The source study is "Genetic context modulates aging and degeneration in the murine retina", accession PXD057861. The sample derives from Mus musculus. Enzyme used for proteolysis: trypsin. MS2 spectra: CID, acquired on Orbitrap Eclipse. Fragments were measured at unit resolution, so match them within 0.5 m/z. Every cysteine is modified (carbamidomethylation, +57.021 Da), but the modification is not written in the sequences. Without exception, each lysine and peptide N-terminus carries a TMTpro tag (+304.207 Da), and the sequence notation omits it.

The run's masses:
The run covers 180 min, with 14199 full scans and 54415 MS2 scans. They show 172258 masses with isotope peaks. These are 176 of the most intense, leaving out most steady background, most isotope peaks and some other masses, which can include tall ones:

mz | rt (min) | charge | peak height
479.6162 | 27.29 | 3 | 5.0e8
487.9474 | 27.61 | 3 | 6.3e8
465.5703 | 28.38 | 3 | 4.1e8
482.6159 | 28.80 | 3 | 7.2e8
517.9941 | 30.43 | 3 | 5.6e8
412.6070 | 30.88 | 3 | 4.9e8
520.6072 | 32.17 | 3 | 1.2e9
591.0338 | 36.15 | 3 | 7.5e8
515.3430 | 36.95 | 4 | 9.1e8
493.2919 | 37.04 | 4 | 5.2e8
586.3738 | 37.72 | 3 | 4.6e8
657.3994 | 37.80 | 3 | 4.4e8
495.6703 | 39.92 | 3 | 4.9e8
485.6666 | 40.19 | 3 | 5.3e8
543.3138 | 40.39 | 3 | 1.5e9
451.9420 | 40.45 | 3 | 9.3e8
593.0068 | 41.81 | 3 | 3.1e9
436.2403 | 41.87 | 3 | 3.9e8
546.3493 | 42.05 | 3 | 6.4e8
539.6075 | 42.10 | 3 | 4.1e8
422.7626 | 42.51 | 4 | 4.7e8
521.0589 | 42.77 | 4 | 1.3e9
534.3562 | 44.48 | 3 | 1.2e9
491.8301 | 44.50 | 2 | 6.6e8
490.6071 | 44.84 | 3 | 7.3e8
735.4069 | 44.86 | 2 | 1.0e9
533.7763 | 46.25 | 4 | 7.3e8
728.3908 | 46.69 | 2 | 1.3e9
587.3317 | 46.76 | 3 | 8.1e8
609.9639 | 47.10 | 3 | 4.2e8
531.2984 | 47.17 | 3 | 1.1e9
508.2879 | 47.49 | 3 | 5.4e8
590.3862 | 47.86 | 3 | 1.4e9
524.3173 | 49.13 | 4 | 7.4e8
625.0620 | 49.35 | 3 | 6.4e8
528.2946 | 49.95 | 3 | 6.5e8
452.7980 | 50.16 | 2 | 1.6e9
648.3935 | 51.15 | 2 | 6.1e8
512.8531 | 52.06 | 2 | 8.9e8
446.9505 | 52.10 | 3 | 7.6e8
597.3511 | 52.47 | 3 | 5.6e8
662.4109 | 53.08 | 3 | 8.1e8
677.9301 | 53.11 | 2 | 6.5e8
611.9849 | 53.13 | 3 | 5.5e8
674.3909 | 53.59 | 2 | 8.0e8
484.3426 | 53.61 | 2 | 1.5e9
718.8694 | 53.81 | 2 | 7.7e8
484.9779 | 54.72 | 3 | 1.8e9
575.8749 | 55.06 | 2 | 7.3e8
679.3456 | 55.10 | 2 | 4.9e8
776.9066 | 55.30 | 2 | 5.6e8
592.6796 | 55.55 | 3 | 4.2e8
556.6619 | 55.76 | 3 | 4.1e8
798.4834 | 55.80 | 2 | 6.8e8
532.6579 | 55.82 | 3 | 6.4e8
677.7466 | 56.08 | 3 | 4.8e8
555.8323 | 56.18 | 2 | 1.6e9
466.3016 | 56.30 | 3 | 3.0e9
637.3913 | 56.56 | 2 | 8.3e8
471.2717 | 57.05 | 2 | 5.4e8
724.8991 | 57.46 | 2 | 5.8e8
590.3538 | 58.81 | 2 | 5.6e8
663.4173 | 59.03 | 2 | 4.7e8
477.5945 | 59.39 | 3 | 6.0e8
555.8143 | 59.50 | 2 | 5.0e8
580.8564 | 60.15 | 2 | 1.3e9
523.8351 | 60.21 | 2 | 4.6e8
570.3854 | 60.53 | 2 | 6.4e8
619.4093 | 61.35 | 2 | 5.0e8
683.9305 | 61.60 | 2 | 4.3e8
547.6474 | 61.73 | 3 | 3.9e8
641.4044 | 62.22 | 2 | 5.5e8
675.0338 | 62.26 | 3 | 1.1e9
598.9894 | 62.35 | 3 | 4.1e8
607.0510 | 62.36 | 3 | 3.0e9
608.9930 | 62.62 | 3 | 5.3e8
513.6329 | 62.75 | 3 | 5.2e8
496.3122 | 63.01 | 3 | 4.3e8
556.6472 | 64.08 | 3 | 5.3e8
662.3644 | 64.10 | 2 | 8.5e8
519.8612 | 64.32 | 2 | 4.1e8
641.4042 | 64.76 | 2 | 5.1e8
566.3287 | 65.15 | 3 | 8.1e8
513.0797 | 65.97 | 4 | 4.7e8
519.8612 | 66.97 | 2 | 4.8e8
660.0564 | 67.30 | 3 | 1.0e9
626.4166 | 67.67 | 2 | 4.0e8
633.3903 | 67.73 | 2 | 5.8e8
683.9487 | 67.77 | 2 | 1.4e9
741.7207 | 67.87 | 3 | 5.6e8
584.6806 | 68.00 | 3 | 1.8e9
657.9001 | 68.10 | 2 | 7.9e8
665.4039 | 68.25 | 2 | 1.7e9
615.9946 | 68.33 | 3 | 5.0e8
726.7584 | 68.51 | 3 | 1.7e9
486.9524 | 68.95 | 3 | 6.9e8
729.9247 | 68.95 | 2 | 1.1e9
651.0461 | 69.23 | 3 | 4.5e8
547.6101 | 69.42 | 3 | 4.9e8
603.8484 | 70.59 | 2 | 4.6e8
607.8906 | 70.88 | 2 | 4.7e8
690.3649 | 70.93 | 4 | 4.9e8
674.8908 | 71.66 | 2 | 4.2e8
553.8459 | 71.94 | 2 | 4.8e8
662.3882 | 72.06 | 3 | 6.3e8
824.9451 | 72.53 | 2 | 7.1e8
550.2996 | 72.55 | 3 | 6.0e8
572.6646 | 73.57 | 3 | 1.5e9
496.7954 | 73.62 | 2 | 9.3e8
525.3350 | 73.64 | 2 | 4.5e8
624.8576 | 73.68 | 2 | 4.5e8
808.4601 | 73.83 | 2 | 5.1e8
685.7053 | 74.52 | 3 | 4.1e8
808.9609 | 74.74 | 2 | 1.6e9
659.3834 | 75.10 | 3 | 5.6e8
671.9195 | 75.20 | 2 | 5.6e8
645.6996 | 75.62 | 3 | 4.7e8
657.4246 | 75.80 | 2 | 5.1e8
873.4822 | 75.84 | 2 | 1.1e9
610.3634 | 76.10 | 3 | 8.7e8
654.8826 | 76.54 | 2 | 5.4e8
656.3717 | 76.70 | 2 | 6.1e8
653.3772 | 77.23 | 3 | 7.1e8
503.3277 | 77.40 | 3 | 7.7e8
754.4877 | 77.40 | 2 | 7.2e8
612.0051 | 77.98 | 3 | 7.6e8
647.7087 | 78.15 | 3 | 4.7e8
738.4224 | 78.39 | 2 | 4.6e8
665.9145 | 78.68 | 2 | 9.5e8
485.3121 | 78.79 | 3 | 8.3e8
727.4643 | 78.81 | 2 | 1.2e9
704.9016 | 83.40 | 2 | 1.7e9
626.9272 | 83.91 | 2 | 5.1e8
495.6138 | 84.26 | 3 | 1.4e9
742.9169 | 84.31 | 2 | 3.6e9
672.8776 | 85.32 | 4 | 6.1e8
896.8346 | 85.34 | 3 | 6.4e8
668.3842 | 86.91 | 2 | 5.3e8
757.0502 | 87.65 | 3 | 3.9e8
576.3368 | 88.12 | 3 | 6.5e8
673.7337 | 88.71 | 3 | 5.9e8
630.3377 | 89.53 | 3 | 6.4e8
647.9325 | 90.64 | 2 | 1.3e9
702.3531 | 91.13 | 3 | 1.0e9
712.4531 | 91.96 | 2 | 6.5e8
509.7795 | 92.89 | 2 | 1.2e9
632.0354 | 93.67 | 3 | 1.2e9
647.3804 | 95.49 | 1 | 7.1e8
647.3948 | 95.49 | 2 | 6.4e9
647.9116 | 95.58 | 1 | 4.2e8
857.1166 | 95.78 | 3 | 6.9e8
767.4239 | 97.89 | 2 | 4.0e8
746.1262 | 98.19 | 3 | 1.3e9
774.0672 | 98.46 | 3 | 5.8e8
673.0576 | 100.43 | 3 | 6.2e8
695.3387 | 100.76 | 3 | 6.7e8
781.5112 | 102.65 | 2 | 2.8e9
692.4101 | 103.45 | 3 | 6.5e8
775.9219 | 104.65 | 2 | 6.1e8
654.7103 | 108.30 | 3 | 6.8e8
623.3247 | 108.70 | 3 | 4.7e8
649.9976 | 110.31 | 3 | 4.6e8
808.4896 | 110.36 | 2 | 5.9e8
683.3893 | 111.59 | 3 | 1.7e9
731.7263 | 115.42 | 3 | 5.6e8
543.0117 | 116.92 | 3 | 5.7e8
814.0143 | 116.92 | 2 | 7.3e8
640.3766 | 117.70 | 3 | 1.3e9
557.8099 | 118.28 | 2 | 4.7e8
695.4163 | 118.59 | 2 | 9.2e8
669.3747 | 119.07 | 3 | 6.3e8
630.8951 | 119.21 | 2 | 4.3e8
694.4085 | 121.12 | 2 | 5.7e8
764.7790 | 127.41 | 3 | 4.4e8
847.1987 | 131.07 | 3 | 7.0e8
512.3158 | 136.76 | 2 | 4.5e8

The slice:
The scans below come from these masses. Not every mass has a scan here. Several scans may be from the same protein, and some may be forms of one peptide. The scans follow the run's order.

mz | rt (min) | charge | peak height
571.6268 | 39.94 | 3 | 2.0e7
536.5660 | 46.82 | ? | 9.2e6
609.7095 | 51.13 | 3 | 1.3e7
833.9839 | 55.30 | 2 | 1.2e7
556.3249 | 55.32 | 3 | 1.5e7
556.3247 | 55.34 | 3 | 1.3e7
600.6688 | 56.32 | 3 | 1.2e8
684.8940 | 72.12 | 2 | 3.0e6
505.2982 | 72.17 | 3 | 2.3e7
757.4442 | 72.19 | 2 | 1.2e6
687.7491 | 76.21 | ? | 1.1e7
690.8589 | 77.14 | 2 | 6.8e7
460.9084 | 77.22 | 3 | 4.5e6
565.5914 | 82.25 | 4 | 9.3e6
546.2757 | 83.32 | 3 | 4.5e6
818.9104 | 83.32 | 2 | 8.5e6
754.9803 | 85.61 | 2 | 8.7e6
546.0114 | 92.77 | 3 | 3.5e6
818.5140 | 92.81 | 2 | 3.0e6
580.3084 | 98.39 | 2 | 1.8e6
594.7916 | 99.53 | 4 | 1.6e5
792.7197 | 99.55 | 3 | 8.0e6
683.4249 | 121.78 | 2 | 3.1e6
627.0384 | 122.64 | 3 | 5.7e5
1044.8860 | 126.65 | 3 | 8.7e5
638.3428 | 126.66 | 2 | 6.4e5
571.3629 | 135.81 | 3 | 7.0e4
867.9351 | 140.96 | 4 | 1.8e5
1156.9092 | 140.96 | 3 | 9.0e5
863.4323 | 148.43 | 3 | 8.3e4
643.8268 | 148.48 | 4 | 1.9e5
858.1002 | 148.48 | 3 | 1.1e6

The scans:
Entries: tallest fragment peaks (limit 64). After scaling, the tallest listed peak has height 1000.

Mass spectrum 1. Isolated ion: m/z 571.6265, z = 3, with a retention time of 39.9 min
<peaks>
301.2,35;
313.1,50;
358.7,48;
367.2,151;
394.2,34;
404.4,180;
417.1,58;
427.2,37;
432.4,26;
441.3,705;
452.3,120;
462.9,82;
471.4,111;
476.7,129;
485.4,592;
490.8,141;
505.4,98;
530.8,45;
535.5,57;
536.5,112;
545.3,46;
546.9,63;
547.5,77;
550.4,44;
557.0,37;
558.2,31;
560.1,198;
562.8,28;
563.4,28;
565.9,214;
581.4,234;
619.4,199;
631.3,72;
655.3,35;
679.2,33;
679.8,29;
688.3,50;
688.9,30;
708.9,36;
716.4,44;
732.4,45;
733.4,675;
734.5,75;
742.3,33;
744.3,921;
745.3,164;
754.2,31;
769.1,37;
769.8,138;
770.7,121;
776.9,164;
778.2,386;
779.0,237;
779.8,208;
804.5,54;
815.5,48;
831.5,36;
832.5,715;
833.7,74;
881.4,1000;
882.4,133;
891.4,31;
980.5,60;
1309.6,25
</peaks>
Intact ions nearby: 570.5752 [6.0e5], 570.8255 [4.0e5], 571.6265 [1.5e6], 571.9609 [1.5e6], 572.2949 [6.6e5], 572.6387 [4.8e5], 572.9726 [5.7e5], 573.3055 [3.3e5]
Fragment assignments: 367.2 b4++; 404.4 b1; 441.3 y6++; 452.3 y3; 476.7 b6-H2O++ or b6-NH3++; 485.4 b6++; 490.8 y7++; 505.4 b2; 563.4 y4-H2O; 565.9 parent-H2O+++; 581.4 y4; 619.4 b3; 631.3 b8++; 655.3 y10++; 688.3 b9++; 716.4 b4-NH3; 733.4 b4; 734.5 b4 isotope; 744.3 y5; 745.3 y5 isotope; 769.8 b10++; 815.5 b5-NH3; 832.5 b5; 833.7 b5 isotope; 881.4 y6; 882.4 y6 isotope; 980.5 y7; 1309.6 y10
Candidates, best first:
1) VTNNVHYENYR [99%]
From: Septin-7 (Septin7, O55131)

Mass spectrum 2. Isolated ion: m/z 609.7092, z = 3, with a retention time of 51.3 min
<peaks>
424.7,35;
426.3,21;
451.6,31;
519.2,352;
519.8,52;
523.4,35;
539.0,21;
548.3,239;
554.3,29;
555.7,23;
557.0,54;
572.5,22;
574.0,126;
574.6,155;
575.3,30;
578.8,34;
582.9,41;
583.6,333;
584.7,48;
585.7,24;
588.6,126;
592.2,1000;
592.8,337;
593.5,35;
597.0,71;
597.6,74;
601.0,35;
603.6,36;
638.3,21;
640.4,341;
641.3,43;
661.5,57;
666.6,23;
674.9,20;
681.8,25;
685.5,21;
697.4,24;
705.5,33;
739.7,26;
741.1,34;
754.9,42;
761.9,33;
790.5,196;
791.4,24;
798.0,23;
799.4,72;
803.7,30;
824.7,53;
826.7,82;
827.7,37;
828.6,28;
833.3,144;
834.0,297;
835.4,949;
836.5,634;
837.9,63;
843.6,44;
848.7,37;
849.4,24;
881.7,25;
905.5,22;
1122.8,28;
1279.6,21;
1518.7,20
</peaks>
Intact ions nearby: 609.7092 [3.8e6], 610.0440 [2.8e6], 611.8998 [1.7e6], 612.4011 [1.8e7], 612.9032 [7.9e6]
Fragment assignments: 519.2 b4++; 548.3 y2; 583.6 b5++; 640.4 b6++; 661.5 y3; 790.5 y4; 791.4 y4 isotope
Candidates, best first:
1) NKADELPK [98%]
From: Rod cGMP-specific 3',5'-cyclic phosphodiesterase subunit alpha (Pde6a, P27664)

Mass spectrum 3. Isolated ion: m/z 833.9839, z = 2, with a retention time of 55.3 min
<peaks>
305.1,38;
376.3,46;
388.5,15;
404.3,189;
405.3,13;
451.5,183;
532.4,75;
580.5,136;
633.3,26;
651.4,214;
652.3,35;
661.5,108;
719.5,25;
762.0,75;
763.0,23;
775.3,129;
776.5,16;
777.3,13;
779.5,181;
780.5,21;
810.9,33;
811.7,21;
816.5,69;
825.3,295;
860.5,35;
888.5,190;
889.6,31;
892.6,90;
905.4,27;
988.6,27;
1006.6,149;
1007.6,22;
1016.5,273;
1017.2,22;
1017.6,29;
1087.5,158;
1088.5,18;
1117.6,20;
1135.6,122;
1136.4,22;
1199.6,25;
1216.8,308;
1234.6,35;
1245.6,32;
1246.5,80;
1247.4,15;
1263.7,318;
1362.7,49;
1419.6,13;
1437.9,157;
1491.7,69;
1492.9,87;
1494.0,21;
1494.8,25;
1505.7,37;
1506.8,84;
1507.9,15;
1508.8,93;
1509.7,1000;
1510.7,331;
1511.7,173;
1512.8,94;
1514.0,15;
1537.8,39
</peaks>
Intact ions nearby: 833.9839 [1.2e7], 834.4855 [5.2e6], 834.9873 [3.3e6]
Fragment assignments: 376.3 a1; 404.3 b1; 405.3 b1 isotope; 451.5 y1; 532.4 b2; 580.5 y2; 651.4 y3; 652.3 y3 isotope; 661.5 b3; 775.3 b4; 776.5 b4 isotope; 779.5 y4; 780.5 y4 isotope; 825.3 parent-H2O++; 860.5 a5; 888.5 b5; 889.6 b5 isotope; 892.6 y5; 1006.6 y6; 1007.6 y6 isotope; 1016.5 b6; 1087.5 b7; 1088.5 b7 isotope; 1117.6 y7-H2O; 1135.6 y7; 1136.4 y7 isotope; 1199.6 b8-NH3; 1216.8 b8; 1263.7 y8
Candidates, best first:
1) VQENLQAEK [99%]
From: Rod cGMP-specific 3',5'-cyclic phosphodiesterase subunit alpha (Pde6a, P27664)

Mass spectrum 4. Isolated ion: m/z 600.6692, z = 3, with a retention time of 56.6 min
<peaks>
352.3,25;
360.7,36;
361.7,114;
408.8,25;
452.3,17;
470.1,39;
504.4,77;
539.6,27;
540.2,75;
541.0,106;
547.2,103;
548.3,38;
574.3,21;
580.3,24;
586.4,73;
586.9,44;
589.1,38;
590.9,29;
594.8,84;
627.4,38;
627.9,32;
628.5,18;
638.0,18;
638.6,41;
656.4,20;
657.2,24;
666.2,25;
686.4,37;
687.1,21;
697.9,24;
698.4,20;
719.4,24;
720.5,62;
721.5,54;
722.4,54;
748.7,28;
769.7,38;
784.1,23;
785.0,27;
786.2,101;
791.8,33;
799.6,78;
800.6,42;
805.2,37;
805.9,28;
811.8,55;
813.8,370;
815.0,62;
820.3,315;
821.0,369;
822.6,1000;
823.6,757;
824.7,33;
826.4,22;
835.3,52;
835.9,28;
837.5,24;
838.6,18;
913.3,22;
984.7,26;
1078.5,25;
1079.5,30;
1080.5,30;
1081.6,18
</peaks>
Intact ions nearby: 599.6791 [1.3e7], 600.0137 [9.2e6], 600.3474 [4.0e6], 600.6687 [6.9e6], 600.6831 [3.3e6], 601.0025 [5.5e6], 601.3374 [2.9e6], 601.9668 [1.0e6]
Fragment assignments: 408.8 y7++; 547.2 y5; 548.3 y5 isotope; 594.8 parent-H2O+++; 627.4 b9++; 656.4 b3; 697.9 y13++; 719.4 b11++; 813.8 b13++; 826.4 b5; 984.7 b7
Candidates, best first:
1) TYSLGSALRPSTSR [99%]
From: Vimentin (Vim, P20152)

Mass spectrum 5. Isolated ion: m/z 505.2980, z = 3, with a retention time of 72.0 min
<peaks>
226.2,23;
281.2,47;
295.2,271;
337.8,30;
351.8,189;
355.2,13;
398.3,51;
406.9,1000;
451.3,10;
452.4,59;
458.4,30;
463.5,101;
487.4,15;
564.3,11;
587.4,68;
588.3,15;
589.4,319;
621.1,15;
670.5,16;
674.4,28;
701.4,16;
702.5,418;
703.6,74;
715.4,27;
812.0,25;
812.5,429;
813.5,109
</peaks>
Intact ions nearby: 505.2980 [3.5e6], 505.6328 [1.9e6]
Fragment assignments: 295.2 b2++; 351.8 b3++; 406.9 y7++; 452.4 b1; 458.4 y4; 463.5 y8++; 587.4 y5; 588.3 y5 isotope; 589.4 b2; 674.4 a3; 702.5 b3; 703.6 b3 isotope; 715.4 y6; 812.5 y7; 813.5 y7 isotope
Candidates, best first:
1) FHIPQEALVR [99%]
From: Rod cGMP-specific 3',5'-cyclic phosphodiesterase subunit alpha (Pde6a, P27664)

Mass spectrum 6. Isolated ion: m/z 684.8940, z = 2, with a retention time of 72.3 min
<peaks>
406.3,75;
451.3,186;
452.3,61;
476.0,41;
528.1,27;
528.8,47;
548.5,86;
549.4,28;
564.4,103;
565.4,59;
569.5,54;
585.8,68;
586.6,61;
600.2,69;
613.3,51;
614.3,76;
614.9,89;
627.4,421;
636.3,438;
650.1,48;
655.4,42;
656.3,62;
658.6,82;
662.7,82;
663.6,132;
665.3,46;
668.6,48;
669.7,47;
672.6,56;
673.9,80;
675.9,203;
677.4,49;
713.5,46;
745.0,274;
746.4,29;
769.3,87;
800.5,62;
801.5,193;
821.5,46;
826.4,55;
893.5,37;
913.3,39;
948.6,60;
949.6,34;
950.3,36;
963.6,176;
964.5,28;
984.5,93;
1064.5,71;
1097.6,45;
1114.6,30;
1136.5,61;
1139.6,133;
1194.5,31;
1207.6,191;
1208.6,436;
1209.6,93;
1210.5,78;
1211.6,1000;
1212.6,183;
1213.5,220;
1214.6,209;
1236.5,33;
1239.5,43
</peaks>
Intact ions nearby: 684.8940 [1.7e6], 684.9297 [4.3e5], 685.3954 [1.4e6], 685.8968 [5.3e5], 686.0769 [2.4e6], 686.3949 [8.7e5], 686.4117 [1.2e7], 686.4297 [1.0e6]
Against scan 4, this peptide measures about 431.21 Da lighter. The peaks in common include scan 4's b3, b5, b7 and b9++.
Fragment assignments: 406.3 b1; 569.5 b2; 600.2 y6; 627.4 b9++; 656.3 b3; 675.9 parent-H2O++; 713.5 y7; 769.3 b4; 800.5 y8; 826.4 b5; 963.6 y9; 964.5 y9 isotope; 984.5 b7; 1097.6 b8
Candidates, best first:
1) TYSLGSALRP [99%]
From: Vimentin (Vim, P20152)

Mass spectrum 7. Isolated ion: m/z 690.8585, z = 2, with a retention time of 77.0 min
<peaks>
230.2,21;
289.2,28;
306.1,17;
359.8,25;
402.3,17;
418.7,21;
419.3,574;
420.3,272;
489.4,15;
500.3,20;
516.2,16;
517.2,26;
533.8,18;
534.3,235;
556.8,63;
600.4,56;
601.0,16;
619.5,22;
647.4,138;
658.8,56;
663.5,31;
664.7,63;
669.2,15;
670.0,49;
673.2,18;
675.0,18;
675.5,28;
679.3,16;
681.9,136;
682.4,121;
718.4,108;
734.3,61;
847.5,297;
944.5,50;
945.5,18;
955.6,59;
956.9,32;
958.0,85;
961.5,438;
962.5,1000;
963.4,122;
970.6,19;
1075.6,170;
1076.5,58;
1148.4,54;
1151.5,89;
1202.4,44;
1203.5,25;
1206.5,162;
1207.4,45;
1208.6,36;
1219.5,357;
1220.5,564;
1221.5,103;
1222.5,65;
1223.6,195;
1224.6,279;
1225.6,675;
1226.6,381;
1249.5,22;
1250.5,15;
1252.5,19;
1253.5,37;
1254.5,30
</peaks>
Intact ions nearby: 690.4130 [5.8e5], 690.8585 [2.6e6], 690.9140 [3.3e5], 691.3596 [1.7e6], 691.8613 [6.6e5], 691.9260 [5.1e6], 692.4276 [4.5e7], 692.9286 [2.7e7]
Fragment assignments: 289.2 y2-NH3; 419.3 y3; 420.3 b1; 534.3 b2 or y4; 619.5 a3; 647.4 b3; 663.5 y5; 681.9 parent-H2O++; 718.4 b4; 734.3 y6; 847.5 y7 or b5; 961.5 y8; 962.5 b6; 963.4 b6 isotope; 1075.6 b7; 1076.5 b7 isotope; 1206.5 b8; 1207.4 b8 isotope
Candidates, best first:
1) DNLAEDIMR [99%]
From: Vimentin (Vim, P20152)

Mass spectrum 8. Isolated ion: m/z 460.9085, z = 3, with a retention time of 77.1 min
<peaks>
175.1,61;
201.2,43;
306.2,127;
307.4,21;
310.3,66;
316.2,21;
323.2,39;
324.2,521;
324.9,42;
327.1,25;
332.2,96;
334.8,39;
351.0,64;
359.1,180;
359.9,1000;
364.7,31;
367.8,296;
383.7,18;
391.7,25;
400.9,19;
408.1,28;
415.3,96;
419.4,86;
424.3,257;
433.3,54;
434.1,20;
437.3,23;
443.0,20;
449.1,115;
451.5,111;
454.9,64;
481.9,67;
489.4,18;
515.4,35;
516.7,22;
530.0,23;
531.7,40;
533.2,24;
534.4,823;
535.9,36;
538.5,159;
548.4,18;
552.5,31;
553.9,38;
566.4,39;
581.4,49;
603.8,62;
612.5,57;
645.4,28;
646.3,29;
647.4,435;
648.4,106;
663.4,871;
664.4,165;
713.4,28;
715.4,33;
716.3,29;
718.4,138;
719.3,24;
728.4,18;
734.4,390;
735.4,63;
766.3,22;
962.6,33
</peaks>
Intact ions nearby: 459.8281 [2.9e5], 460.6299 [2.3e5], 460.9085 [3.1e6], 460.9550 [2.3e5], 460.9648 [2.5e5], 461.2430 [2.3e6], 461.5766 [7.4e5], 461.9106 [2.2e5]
Same neutral mass as scan 7, at another charge and at about the same time. Recurring here: that scan's b3, b4, b6, y3, y5 and y6.
Fragment assignments: 306.2 y2; 332.2 y5++; 359.9 b4++; 367.8 y6++; 415.3 b5-H2O++ or y7-H2O++; 419.4 y3; 424.3 y7++ or b5++; 534.4 b2 or y4; 538.5 b7++; 645.4 y5-H2O; 647.4 b3; 648.4 b3 isotope; 663.4 y5; 664.4 y5 isotope; 718.4 b4; 719.3 b4 isotope; 734.4 y6; 735.4 y6 isotope; 962.6 b6
Candidates, best first:
1) DNLAEDIMR [99%]
From: Vimentin (Vim, P20152)

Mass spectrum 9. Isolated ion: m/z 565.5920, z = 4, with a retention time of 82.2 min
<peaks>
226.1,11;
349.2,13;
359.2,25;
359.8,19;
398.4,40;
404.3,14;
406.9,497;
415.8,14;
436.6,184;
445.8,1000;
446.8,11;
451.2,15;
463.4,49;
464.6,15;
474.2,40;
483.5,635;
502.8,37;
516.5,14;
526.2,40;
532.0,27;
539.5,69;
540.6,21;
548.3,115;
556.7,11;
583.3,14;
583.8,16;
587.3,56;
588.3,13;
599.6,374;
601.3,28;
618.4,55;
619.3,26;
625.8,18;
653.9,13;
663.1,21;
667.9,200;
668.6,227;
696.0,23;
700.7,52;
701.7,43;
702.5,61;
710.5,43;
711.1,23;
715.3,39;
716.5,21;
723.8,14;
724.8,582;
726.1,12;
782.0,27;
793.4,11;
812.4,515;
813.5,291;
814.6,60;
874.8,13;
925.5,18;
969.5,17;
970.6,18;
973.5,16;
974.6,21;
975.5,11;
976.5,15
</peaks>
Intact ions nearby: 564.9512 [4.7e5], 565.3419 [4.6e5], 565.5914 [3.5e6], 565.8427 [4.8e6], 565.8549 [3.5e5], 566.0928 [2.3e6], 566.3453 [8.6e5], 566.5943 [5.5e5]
Compared with scan 5, this peptide measures about 745.47 Da heavier. Recurring here: scan 5's y5, y6, y7, y7++ and y8++. Shifted by that mass, divided by the ion's charge: that scan's b2++ to 667.9 (b6++ here), b3++ to 724.8 (b7++ here).
Fragment assignments: 406.9 y7++; 463.4 y8++; 483.5 b7+++; 532.0 y9++; 548.3 y11+++; 587.3 y5; 588.3 y5 isotope; 599.6 b5++; 618.4 b3; 619.3 b3 isotope; 667.9 b6++; 715.3 y6; 716.5 y6 isotope; 724.8 b7++; 812.4 y7; 813.5 y7 isotope
Candidates, best first:
1) VVDKFHIPQEALVR [99%]
From: Rod cGMP-specific 3',5'-cyclic phosphodiesterase subunit alpha (Pde6a, P27664)

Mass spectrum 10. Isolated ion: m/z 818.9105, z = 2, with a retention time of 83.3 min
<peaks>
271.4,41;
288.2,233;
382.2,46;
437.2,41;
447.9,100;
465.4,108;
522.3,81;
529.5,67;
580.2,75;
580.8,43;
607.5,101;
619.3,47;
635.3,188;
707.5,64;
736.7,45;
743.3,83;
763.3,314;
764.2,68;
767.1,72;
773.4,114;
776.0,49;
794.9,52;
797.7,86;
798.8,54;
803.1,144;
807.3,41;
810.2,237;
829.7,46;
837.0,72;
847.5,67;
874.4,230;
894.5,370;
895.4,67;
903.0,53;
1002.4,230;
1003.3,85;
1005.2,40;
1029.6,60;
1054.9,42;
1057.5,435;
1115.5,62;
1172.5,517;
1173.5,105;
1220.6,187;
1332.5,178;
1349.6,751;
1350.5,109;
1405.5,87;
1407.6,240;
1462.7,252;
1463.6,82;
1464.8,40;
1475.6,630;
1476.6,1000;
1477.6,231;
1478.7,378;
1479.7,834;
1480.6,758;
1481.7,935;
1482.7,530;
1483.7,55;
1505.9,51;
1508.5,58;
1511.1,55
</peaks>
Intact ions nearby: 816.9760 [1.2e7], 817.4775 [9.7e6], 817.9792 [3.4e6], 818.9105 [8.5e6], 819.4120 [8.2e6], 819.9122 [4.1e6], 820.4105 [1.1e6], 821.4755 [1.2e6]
Fragment assignments: 288.2 y2; 437.2 a1; 465.4 b1; 522.3 b2; 580.2 y4; 607.5 a3; 635.3 b3; 743.3 y5; 763.3 b4; 764.2 b4 isotope; 810.2 parent-H2O++; 874.4 y6; 894.5 b5; 895.4 b5 isotope; 1002.4 y7; 1003.3 y7 isotope; 1029.6 a6; 1057.5 b6; 1115.5 y8; 1172.5 y9; 1173.5 y9 isotope; 1220.6 b7; 1349.6 b8; 1350.5 b8 isotope; 1462.7 b9; 1463.6 b9 isotope
Candidates, best first:
1) CGIQMYYELR [99%]
From: Rod cGMP-specific 3',5'-cyclic phosphodiesterase subunit alpha (Pde6a, P27664)

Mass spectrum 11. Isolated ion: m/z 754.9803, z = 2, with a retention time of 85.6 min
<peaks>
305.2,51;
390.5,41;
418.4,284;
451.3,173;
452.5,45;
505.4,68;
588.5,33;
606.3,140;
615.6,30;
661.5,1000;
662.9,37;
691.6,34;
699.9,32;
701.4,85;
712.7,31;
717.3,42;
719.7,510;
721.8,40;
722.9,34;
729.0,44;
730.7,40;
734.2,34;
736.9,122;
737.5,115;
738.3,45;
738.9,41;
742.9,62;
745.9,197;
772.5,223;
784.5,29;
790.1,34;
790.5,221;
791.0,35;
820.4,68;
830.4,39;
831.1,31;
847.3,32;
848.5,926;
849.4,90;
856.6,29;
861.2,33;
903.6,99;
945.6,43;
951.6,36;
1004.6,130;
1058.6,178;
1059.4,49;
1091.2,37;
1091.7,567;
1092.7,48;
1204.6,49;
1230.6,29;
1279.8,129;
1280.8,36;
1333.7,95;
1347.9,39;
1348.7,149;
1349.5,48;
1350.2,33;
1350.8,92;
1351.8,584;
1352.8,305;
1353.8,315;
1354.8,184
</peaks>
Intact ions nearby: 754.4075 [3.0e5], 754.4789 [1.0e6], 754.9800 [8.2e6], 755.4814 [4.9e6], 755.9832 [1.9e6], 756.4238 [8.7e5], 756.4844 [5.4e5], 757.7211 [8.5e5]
Fragment assignments: 418.4 b1; 451.3 y1; 701.4 y3; 737.5 b3; 738.3 b3 isotope; 745.9 parent-H2O++; 772.5 y4; 790.5 b4-H2O; 945.6 b5; 1058.6 b6; 1059.4 b6 isotope; 1091.7 y6; 1092.7 y6 isotope
Candidates, best first:
1) LYRAHLK [25%]
2) IYRAHLK [25%]
From: NACHT, LRR and PYD domains-containing protein 4B (Nlrp4b, Q8C6J9), if the peptide is right

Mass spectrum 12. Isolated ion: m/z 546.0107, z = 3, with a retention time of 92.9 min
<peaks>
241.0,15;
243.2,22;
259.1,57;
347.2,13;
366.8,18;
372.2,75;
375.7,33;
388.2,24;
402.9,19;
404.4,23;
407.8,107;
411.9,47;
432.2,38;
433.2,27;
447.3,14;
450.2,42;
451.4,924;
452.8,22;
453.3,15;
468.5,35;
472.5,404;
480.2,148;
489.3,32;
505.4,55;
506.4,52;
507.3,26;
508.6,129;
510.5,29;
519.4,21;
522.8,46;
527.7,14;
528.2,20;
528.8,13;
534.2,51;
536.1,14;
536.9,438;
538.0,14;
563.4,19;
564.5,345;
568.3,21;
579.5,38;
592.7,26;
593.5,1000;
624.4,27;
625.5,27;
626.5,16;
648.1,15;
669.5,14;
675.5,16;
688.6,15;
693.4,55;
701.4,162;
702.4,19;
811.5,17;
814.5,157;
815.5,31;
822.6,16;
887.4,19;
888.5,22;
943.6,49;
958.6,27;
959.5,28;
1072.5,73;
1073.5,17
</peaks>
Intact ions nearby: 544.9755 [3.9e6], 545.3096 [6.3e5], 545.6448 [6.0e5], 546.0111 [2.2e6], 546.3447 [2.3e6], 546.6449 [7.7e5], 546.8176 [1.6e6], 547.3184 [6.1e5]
Fragment assignments: 404.4 b1; 407.8 b5++; 411.9 y4++; 451.4 y1; 468.5 y5++; 472.5 b6++; 505.4 b2; 536.9 b7++; 564.5 y2; 593.5 b8++; 693.4 y3; 701.4 b4; 702.4 b4 isotope; 814.5 b5; 815.5 b5 isotope; 943.6 b6; 1072.5 b7; 1073.5 b7 isotope
Candidates, best first:
1) VTPVLEEIK [99%]
From: Prominin-1 (Prom1, O54990)

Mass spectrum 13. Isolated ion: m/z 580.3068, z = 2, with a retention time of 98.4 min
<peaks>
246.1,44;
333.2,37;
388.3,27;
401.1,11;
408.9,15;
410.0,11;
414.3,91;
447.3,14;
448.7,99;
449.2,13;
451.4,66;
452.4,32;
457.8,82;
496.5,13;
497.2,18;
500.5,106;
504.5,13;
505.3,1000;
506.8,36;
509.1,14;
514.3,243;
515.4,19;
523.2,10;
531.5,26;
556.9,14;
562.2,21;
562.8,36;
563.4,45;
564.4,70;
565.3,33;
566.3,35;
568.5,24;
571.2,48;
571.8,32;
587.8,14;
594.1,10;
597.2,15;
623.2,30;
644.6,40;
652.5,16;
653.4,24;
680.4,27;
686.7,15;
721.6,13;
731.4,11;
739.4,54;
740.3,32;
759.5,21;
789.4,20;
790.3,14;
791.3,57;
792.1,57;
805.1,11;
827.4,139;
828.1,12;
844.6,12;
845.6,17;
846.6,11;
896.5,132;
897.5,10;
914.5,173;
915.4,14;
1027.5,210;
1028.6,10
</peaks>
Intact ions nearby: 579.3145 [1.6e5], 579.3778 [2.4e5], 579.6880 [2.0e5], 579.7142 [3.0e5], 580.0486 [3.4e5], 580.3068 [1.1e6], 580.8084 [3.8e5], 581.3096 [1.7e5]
Fragment assignments: none
Candidates, best first: no reliable match

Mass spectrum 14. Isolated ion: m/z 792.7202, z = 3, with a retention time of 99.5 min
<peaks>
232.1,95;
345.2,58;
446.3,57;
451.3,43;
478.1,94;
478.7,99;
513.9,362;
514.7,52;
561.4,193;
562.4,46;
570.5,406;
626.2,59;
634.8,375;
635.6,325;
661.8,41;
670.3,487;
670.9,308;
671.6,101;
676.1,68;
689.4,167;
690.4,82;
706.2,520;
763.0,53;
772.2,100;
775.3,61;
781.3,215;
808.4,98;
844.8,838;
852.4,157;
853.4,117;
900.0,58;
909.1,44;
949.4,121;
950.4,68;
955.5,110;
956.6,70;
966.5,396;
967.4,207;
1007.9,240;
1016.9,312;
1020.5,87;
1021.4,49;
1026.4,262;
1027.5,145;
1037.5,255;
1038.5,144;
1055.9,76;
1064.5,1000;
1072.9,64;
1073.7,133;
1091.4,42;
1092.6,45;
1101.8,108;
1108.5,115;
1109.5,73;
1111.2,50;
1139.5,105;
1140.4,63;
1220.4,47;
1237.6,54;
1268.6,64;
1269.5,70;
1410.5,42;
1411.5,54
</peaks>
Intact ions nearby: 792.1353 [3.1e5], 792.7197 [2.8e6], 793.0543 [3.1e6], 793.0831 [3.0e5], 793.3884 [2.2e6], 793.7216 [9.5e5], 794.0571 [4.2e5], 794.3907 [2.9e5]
Fragment assignments: 232.1 y2; 345.2 y3; 446.3 y4; 513.9 b6++; 561.4 y5; 562.4 y5 isotope; 570.5 b7++; 634.8 b8++; 670.3 b9++; 676.1 y12++; 689.4 y6; 690.4 y6 isotope; 706.2 b10++; 763.0 b11++; 808.4 b4; 844.8 b12++; 852.4 y7; 949.4 y8-NH3; 950.4 y8-NH3 isotope; 955.5 b5; 956.6 b5 isotope; 966.5 y8; 967.4 y8 isotope; 1016.9 b15++; 1020.5 y9-NH3; 1021.4 y9-NH3 isotope; 1026.4 b6; 1027.5 b6 isotope; 1037.5 y9; 1038.5 y9 isotope; 1092.6 b17-H2O++; 1101.8 b17++; 1108.5 y10; 1109.5 y10 isotope; 1139.5 b7; 1140.4 b7 isotope; 1237.6 y11; 1268.6 b8
Candidates, best first:
1) MEENFALEAANYQDTIGR [99%]
From: Vimentin (Vim, P20152)

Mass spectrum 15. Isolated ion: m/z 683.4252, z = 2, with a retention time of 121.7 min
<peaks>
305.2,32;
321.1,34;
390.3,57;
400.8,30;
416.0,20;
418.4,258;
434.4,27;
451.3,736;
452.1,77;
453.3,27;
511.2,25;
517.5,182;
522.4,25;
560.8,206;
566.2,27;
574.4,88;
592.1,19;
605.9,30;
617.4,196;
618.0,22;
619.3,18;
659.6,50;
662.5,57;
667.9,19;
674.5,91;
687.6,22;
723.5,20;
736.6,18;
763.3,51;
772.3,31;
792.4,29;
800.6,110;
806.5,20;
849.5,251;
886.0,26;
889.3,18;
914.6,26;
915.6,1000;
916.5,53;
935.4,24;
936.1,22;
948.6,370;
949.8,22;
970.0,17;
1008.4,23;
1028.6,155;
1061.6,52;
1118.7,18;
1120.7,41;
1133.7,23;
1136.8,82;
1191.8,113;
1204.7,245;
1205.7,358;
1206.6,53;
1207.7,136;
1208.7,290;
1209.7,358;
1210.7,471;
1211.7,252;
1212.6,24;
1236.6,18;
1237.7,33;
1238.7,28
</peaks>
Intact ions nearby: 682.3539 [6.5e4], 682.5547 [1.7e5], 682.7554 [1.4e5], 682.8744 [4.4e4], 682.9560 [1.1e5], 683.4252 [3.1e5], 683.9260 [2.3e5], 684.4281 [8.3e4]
Fragment assignments: 321.1 y2-NH3; 390.3 a1; 418.4 b1; 434.4 y3-NH3; 451.3 y3; 452.1 y3 isotope; 517.5 b2; 566.2 y4; 574.4 b3; 659.6 a4; 674.5 parent-H2O++; 687.6 b4; 792.4 y6; 800.6 b5; 849.5 y7; 915.6 b6; 916.5 b6 isotope; 948.6 y8; 1028.6 b7; 1191.8 b8
Candidates, best first:
1) LVGLLDLYR [99%]
From: Steroid hormone receptor ERR2 (Esrrb, Q61539)

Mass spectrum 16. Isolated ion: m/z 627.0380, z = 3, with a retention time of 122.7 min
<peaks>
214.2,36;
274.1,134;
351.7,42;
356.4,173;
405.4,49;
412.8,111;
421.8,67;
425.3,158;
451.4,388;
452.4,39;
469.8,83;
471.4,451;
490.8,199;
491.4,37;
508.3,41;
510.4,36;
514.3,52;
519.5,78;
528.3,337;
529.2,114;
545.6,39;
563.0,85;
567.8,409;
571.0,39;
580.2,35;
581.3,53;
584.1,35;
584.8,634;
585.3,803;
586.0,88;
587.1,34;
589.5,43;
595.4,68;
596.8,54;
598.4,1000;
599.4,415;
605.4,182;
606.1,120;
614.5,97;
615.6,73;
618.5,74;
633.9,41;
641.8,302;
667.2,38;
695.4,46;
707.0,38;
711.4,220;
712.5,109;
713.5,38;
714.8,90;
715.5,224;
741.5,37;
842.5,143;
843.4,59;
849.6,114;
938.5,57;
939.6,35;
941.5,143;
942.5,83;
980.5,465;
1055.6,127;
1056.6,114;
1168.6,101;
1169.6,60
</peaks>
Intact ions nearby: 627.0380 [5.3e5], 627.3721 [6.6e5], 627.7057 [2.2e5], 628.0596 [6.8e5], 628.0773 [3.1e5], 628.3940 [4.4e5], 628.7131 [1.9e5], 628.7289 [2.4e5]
Fragment assignments: 356.4 y3++; 412.8 y4++; 451.4 y1; 452.4 y1 isotope; 469.8 y5++; 471.4 b5++; 528.3 b6++; 584.8 b7++; 598.4 y2; 599.4 y2 isotope; 641.8 b8++; 695.4 b3; 711.4 y3; 712.5 y3 isotope; 714.8 b9++; 842.5 b4; 843.4 b4 isotope; 938.5 y5; 939.6 y5 isotope; 941.5 b5; 942.5 b5 isotope; 1055.6 b6; 1168.6 b7; 1169.6 b7 isotope
Candidates, best first:
1) YLNFVNLIM[+15.9949]K [99%]
From: Rod cGMP-specific 3',5'-cyclic phosphodiesterase subunit alpha (Pde6a, P27664)

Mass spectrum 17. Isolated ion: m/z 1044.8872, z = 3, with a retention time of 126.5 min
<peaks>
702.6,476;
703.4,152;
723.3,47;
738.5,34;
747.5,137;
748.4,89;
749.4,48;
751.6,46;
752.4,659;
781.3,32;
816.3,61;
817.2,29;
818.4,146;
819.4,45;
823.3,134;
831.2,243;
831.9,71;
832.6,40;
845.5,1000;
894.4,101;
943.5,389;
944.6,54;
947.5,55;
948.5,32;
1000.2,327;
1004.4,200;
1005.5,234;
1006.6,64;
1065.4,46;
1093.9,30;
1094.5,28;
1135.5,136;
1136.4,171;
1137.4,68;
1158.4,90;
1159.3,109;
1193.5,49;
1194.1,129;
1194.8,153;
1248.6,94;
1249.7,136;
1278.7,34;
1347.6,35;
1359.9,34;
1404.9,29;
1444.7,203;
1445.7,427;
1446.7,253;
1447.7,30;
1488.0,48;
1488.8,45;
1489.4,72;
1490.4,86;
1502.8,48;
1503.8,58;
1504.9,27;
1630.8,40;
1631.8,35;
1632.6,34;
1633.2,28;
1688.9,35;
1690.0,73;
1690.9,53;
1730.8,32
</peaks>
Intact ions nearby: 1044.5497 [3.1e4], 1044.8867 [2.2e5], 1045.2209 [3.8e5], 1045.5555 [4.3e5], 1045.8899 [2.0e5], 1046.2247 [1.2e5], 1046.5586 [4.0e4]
Fragment assignments: 702.6 b6++; 747.5 y7; 752.4 b7++; 818.4 y8; 819.4 y8 isotope; 947.5 y9; 948.5 y9 isotope; 1004.4 y10; 1135.5 y11; 1158.4 b14++; 1193.5 b15++; 1248.6 y12; 1347.6 y13; 1444.7 y14; 1502.8 b7; 1630.8 y15; 1631.8 y15 isotope; 1688.9 b8
Candidates, best first:
1) QKEFFDVWPVLMGEAPAYSGPR [90%]
From: Rod cGMP-specific 3',5'-cyclic phosphodiesterase subunit alpha (Pde6a, P27664)

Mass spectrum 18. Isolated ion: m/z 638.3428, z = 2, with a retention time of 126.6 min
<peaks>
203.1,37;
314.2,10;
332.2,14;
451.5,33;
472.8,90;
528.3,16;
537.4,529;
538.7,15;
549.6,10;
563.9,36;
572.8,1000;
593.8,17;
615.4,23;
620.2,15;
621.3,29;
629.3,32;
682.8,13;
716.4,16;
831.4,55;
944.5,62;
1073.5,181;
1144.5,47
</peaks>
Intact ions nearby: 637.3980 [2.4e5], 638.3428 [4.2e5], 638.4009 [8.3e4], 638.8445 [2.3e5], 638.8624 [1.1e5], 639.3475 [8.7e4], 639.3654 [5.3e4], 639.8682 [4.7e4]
Fragment assignments: 203.1 y2; 314.2 y3-H2O; 332.2 y3; 472.8 b5++; 615.4 b2; 629.3 parent-H2O++; 716.4 b3; 831.4 b4; 944.5 b5; 1073.5 b6; 1144.5 b7
Candidates, best first:
1) YFTDLEAL [99%]
From: Rod cGMP-specific 3',5'-cyclic phosphodiesterase subunit alpha (Pde6a, P27664)

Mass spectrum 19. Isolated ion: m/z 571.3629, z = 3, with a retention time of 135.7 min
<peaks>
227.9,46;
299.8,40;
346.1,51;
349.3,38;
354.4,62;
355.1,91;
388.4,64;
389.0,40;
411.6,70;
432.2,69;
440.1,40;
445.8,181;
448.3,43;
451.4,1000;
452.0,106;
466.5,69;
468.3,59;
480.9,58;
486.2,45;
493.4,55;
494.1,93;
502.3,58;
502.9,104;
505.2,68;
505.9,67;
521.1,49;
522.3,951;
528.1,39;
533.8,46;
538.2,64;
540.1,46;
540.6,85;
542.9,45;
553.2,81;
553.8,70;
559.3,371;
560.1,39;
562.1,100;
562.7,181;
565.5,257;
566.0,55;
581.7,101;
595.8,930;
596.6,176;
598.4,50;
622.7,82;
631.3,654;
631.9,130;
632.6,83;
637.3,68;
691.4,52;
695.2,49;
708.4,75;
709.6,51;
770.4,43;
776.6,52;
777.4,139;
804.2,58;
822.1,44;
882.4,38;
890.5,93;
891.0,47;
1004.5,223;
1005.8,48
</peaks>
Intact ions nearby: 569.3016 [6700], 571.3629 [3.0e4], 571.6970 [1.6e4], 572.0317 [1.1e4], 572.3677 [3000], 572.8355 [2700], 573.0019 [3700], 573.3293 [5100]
Fragment assignments: 445.8 b5++; 451.4 y1; 468.3 y5++; 494.1 b6-H2O++; 502.9 b6++; 522.3 y2; 565.5 parent-H2O+++; 595.8 b7++; 598.4 y7++; 631.3 b8++; 708.4 y3; 777.4 b4; 890.5 b5; 1004.5 b6
Candidates, best first:
1) LVFLINWAK [99%]
From: Steroid hormone receptor ERR2 (Esrrb, Q61539)

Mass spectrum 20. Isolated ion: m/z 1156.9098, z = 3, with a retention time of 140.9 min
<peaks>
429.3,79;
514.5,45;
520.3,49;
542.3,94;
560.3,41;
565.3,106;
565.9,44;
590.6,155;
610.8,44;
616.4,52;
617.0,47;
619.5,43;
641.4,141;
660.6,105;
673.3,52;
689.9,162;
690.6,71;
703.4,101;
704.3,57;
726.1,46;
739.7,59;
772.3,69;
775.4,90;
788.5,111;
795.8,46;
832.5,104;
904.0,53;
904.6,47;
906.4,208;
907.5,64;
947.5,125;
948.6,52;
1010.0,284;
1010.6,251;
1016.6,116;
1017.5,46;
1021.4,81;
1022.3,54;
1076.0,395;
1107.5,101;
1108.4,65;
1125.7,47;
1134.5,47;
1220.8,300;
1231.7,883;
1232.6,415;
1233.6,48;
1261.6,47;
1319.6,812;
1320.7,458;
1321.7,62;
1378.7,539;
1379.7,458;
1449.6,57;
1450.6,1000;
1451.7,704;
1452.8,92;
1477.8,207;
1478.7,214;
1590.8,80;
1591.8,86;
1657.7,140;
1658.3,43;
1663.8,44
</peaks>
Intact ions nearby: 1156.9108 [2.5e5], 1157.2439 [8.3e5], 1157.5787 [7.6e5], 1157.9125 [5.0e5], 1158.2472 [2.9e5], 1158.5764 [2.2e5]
Fragment assignments: 520.3 y5; 610.8 b8++; 616.4 y12++; 619.5 y6; 641.4 y18+++; 660.6 b9++; 689.9 y13++; 703.4 b4; 704.3 b4 isotope; 739.7 y14++; 775.4 y8; 788.5 y22+++; 795.8 y15++; 832.5 b5; 904.0 y17++; 906.4 y9; 907.5 y9 isotope; 947.5 b6; 948.6 b6 isotope; 1010.0 y19++; 1021.4 y10; 1022.3 y10 isotope; 1076.0 y20++; 1107.5 b7; 1108.4 b7 isotope; 1134.5 y11; 1231.7 y12; 1232.6 y12 isotope; 1261.6 y23++; 1378.7 y13; 1379.7 y13 isotope; 1450.6 b10; 1451.7 b10 isotope; 1477.8 y14; 1478.7 y14 isotope; 1590.8 y15; 1591.8 y15 isotope; 1657.7 b28++
Candidates, best first:
1) DAVLEDCLVMPDSEIVFPLDMGVVGHVAH [99%]
From: Rod cGMP-specific 3',5'-cyclic phosphodiesterase subunit alpha (Pde6a, P27664)

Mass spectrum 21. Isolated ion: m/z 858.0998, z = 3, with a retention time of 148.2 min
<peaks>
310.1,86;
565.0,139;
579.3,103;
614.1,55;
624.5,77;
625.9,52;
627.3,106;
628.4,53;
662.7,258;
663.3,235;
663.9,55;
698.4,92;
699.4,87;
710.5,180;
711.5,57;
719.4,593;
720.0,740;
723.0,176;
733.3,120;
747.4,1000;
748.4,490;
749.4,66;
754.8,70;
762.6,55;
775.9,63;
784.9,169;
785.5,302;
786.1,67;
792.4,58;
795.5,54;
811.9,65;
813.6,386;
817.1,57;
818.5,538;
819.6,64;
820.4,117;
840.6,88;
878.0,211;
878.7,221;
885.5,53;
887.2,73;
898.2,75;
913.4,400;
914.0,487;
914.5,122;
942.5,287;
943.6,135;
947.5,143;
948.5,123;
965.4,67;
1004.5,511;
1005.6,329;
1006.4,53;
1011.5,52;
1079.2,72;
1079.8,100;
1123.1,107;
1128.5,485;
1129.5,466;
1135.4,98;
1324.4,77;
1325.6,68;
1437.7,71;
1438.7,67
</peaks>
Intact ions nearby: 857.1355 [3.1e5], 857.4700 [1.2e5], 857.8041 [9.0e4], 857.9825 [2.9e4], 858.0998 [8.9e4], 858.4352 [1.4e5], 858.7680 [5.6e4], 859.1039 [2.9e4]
Compared with scan 17, the neutral mass is about 560.36 Da lighter. The peaks in common include scan 17's y7, y8, y9 and y10. Shifted by that mass, divided by the ion's charge: scan 17's b7 to 942.5 (b5 here), b8 to 1128.5 (b6 here), b14++ to 878.0 (b12++ here).
Fragment assignments: 565.0 b6++; 579.3 y5; 710.5 b3-H2O; 711.5 b3-H2O isotope; 719.4 b9++; 723.0 y14++; 747.4 y7; 748.4 y7 isotope; 775.9 b10-H2O++; 784.9 b10++; 813.6 b11++; 818.5 y8; 819.6 y8 isotope; 878.0 b12++; 914.0 b13++; 942.5 b5; 943.6 b5 isotope; 947.5 y9; 1004.5 y10; 1005.6 y10 isotope; 1079.2 b16++; 1128.5 b6; 1437.7 b9; 1438.7 b9 isotope
Candidates, best first:
1) EFFDVWPVLMGEAPAYSGPR [90%]
From: Rod cGMP-specific 3',5'-cyclic phosphodiesterase subunit alpha (Pde6a, P27664)

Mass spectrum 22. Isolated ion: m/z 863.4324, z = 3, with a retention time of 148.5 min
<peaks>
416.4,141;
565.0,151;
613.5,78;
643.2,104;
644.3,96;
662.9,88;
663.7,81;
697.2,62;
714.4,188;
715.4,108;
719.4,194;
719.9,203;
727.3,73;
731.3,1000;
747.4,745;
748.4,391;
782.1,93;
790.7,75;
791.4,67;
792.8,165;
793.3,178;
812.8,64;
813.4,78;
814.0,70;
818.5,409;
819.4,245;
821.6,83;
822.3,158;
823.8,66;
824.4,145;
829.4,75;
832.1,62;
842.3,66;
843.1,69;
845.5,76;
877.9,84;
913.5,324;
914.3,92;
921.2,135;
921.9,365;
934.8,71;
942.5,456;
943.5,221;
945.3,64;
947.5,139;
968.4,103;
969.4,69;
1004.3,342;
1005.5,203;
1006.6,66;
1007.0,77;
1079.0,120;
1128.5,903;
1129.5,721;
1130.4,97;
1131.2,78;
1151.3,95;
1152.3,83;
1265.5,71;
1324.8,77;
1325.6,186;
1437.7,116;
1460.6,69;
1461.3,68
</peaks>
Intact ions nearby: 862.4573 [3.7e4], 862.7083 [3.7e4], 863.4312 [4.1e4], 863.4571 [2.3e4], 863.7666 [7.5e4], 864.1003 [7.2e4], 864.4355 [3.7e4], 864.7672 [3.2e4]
Compared with scan 21, this peptide measures about 16.00 Da heavier. The peaks in common include scan 21's b5, b6, b6++, b9, y7, y8 and y9. Moved by the same mass, divided by the ion's charge: that scan's b10++ to 793.3, b11++ to 821.6, b13++ to 921.9, y14++ to 731.3.
Fragment assignments: 416.4 y4; 565.0 b6++; 662.9 b8++; 731.3 y14++; 747.4 y7; 748.4 y7 isotope; 793.3 b10++; 818.5 y8; 819.4 y8 isotope; 821.6 b11++; 824.4 y15++; 921.9 b13++; 942.5 b5; 943.5 b5 isotope; 947.5 y9; 1004.3 y18++ or y10; 1128.5 b6; 1129.5 b6 isotope; 1324.8 b8; 1437.7 b9; 1460.6 y14
Candidates, best first:
1) EFFDVWPVLM[+15.9949]GEAPAYSGPR [99%]
From: Rod cGMP-specific 3',5'-cyclic phosphodiesterase subunit alpha (Pde6a, P27664)

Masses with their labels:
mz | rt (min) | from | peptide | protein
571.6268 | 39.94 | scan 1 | VTNNVHYENYR | Septin7
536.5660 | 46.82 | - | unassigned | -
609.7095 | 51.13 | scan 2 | NKADELPK | Pde6a
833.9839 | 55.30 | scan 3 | VQENLQAEK | Pde6a
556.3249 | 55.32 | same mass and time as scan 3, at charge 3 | VQENLQAEK | Pde6a
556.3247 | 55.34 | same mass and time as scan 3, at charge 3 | VQENLQAEK | Pde6a
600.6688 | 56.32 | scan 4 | TYSLGSALRPSTSR | Vim
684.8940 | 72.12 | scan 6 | TYSLGSALRP | Vim
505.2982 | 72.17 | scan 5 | FHIPQEALVR | Pde6a
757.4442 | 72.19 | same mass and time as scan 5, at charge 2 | FHIPQEALVR | Pde6a
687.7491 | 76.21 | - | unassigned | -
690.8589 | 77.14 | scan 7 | DNLAEDIMR | Vim
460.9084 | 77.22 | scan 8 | DNLAEDIMR | Vim
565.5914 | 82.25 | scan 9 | VVDKFHIPQEALVR | Pde6a
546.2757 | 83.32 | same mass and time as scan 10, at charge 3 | CGIQMYYELR | Pde6a
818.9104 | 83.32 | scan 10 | CGIQMYYELR | Pde6a
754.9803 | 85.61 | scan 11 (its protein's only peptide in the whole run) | LYRAHLK (only a guess) | Nlrp4b, if the peptide is right (rests on one peptide)
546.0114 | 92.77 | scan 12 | VTPVLEEIK | Prom1
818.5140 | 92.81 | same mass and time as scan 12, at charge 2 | VTPVLEEIK | Prom1
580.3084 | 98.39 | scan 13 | unassigned | -
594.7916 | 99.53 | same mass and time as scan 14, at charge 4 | MEENFALEAANYQDTIGR | Vim
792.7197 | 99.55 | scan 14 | MEENFALEAANYQDTIGR | Vim
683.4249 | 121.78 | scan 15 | LVGLLDLYR | Esrrb
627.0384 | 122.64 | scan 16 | YLNFVNLIM[+15.9949]K | Pde6a
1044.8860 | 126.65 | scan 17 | QKEFFDVWPVLMGEAPAYSGPR | Pde6a
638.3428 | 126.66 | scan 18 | YFTDLEAL | Pde6a
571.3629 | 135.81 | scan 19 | LVFLINWAK | Esrrb
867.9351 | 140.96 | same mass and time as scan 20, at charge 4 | DAVLEDCLVMPDSEIVFPLDMGVVGHVAH | Pde6a
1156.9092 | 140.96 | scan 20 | DAVLEDCLVMPDSEIVFPLDMGVVGHVAH | Pde6a
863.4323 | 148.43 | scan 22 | EFFDVWPVLM[+15.9949]GEAPAYSGPR | Pde6a
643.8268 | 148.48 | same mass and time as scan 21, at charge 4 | EFFDVWPVLMGEAPAYSGPR | Pde6a
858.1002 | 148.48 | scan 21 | EFFDVWPVLMGEAPAYSGPR | Pde6a

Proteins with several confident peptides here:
- Scans 2, 3, 5, 9, 10, 16, 17, 18, 20, 21 and 22: 10 peptides of Rod cGMP-specific 3',5'-cyclic phosphodiesterase subunit alpha (Pde6a, P27664). These scans cover residues 68-76, 118-146, 214-223, 285-306, 521-544, 583-590 and 764-771 of its 859 residues.
- Scans 4, 6, 7, 8 and 14: 4 peptides of Vimentin (Vim, P20152). These scans cover residues 37-50, 176-184 and 347-364 of its 466 residues.
- Scans 15 and 19: 2 peptides of Steroid hormone receptor ERR2 (Esrrb, Q61539). These scans cover residues 251-259 and 314-322 of its 433 residues.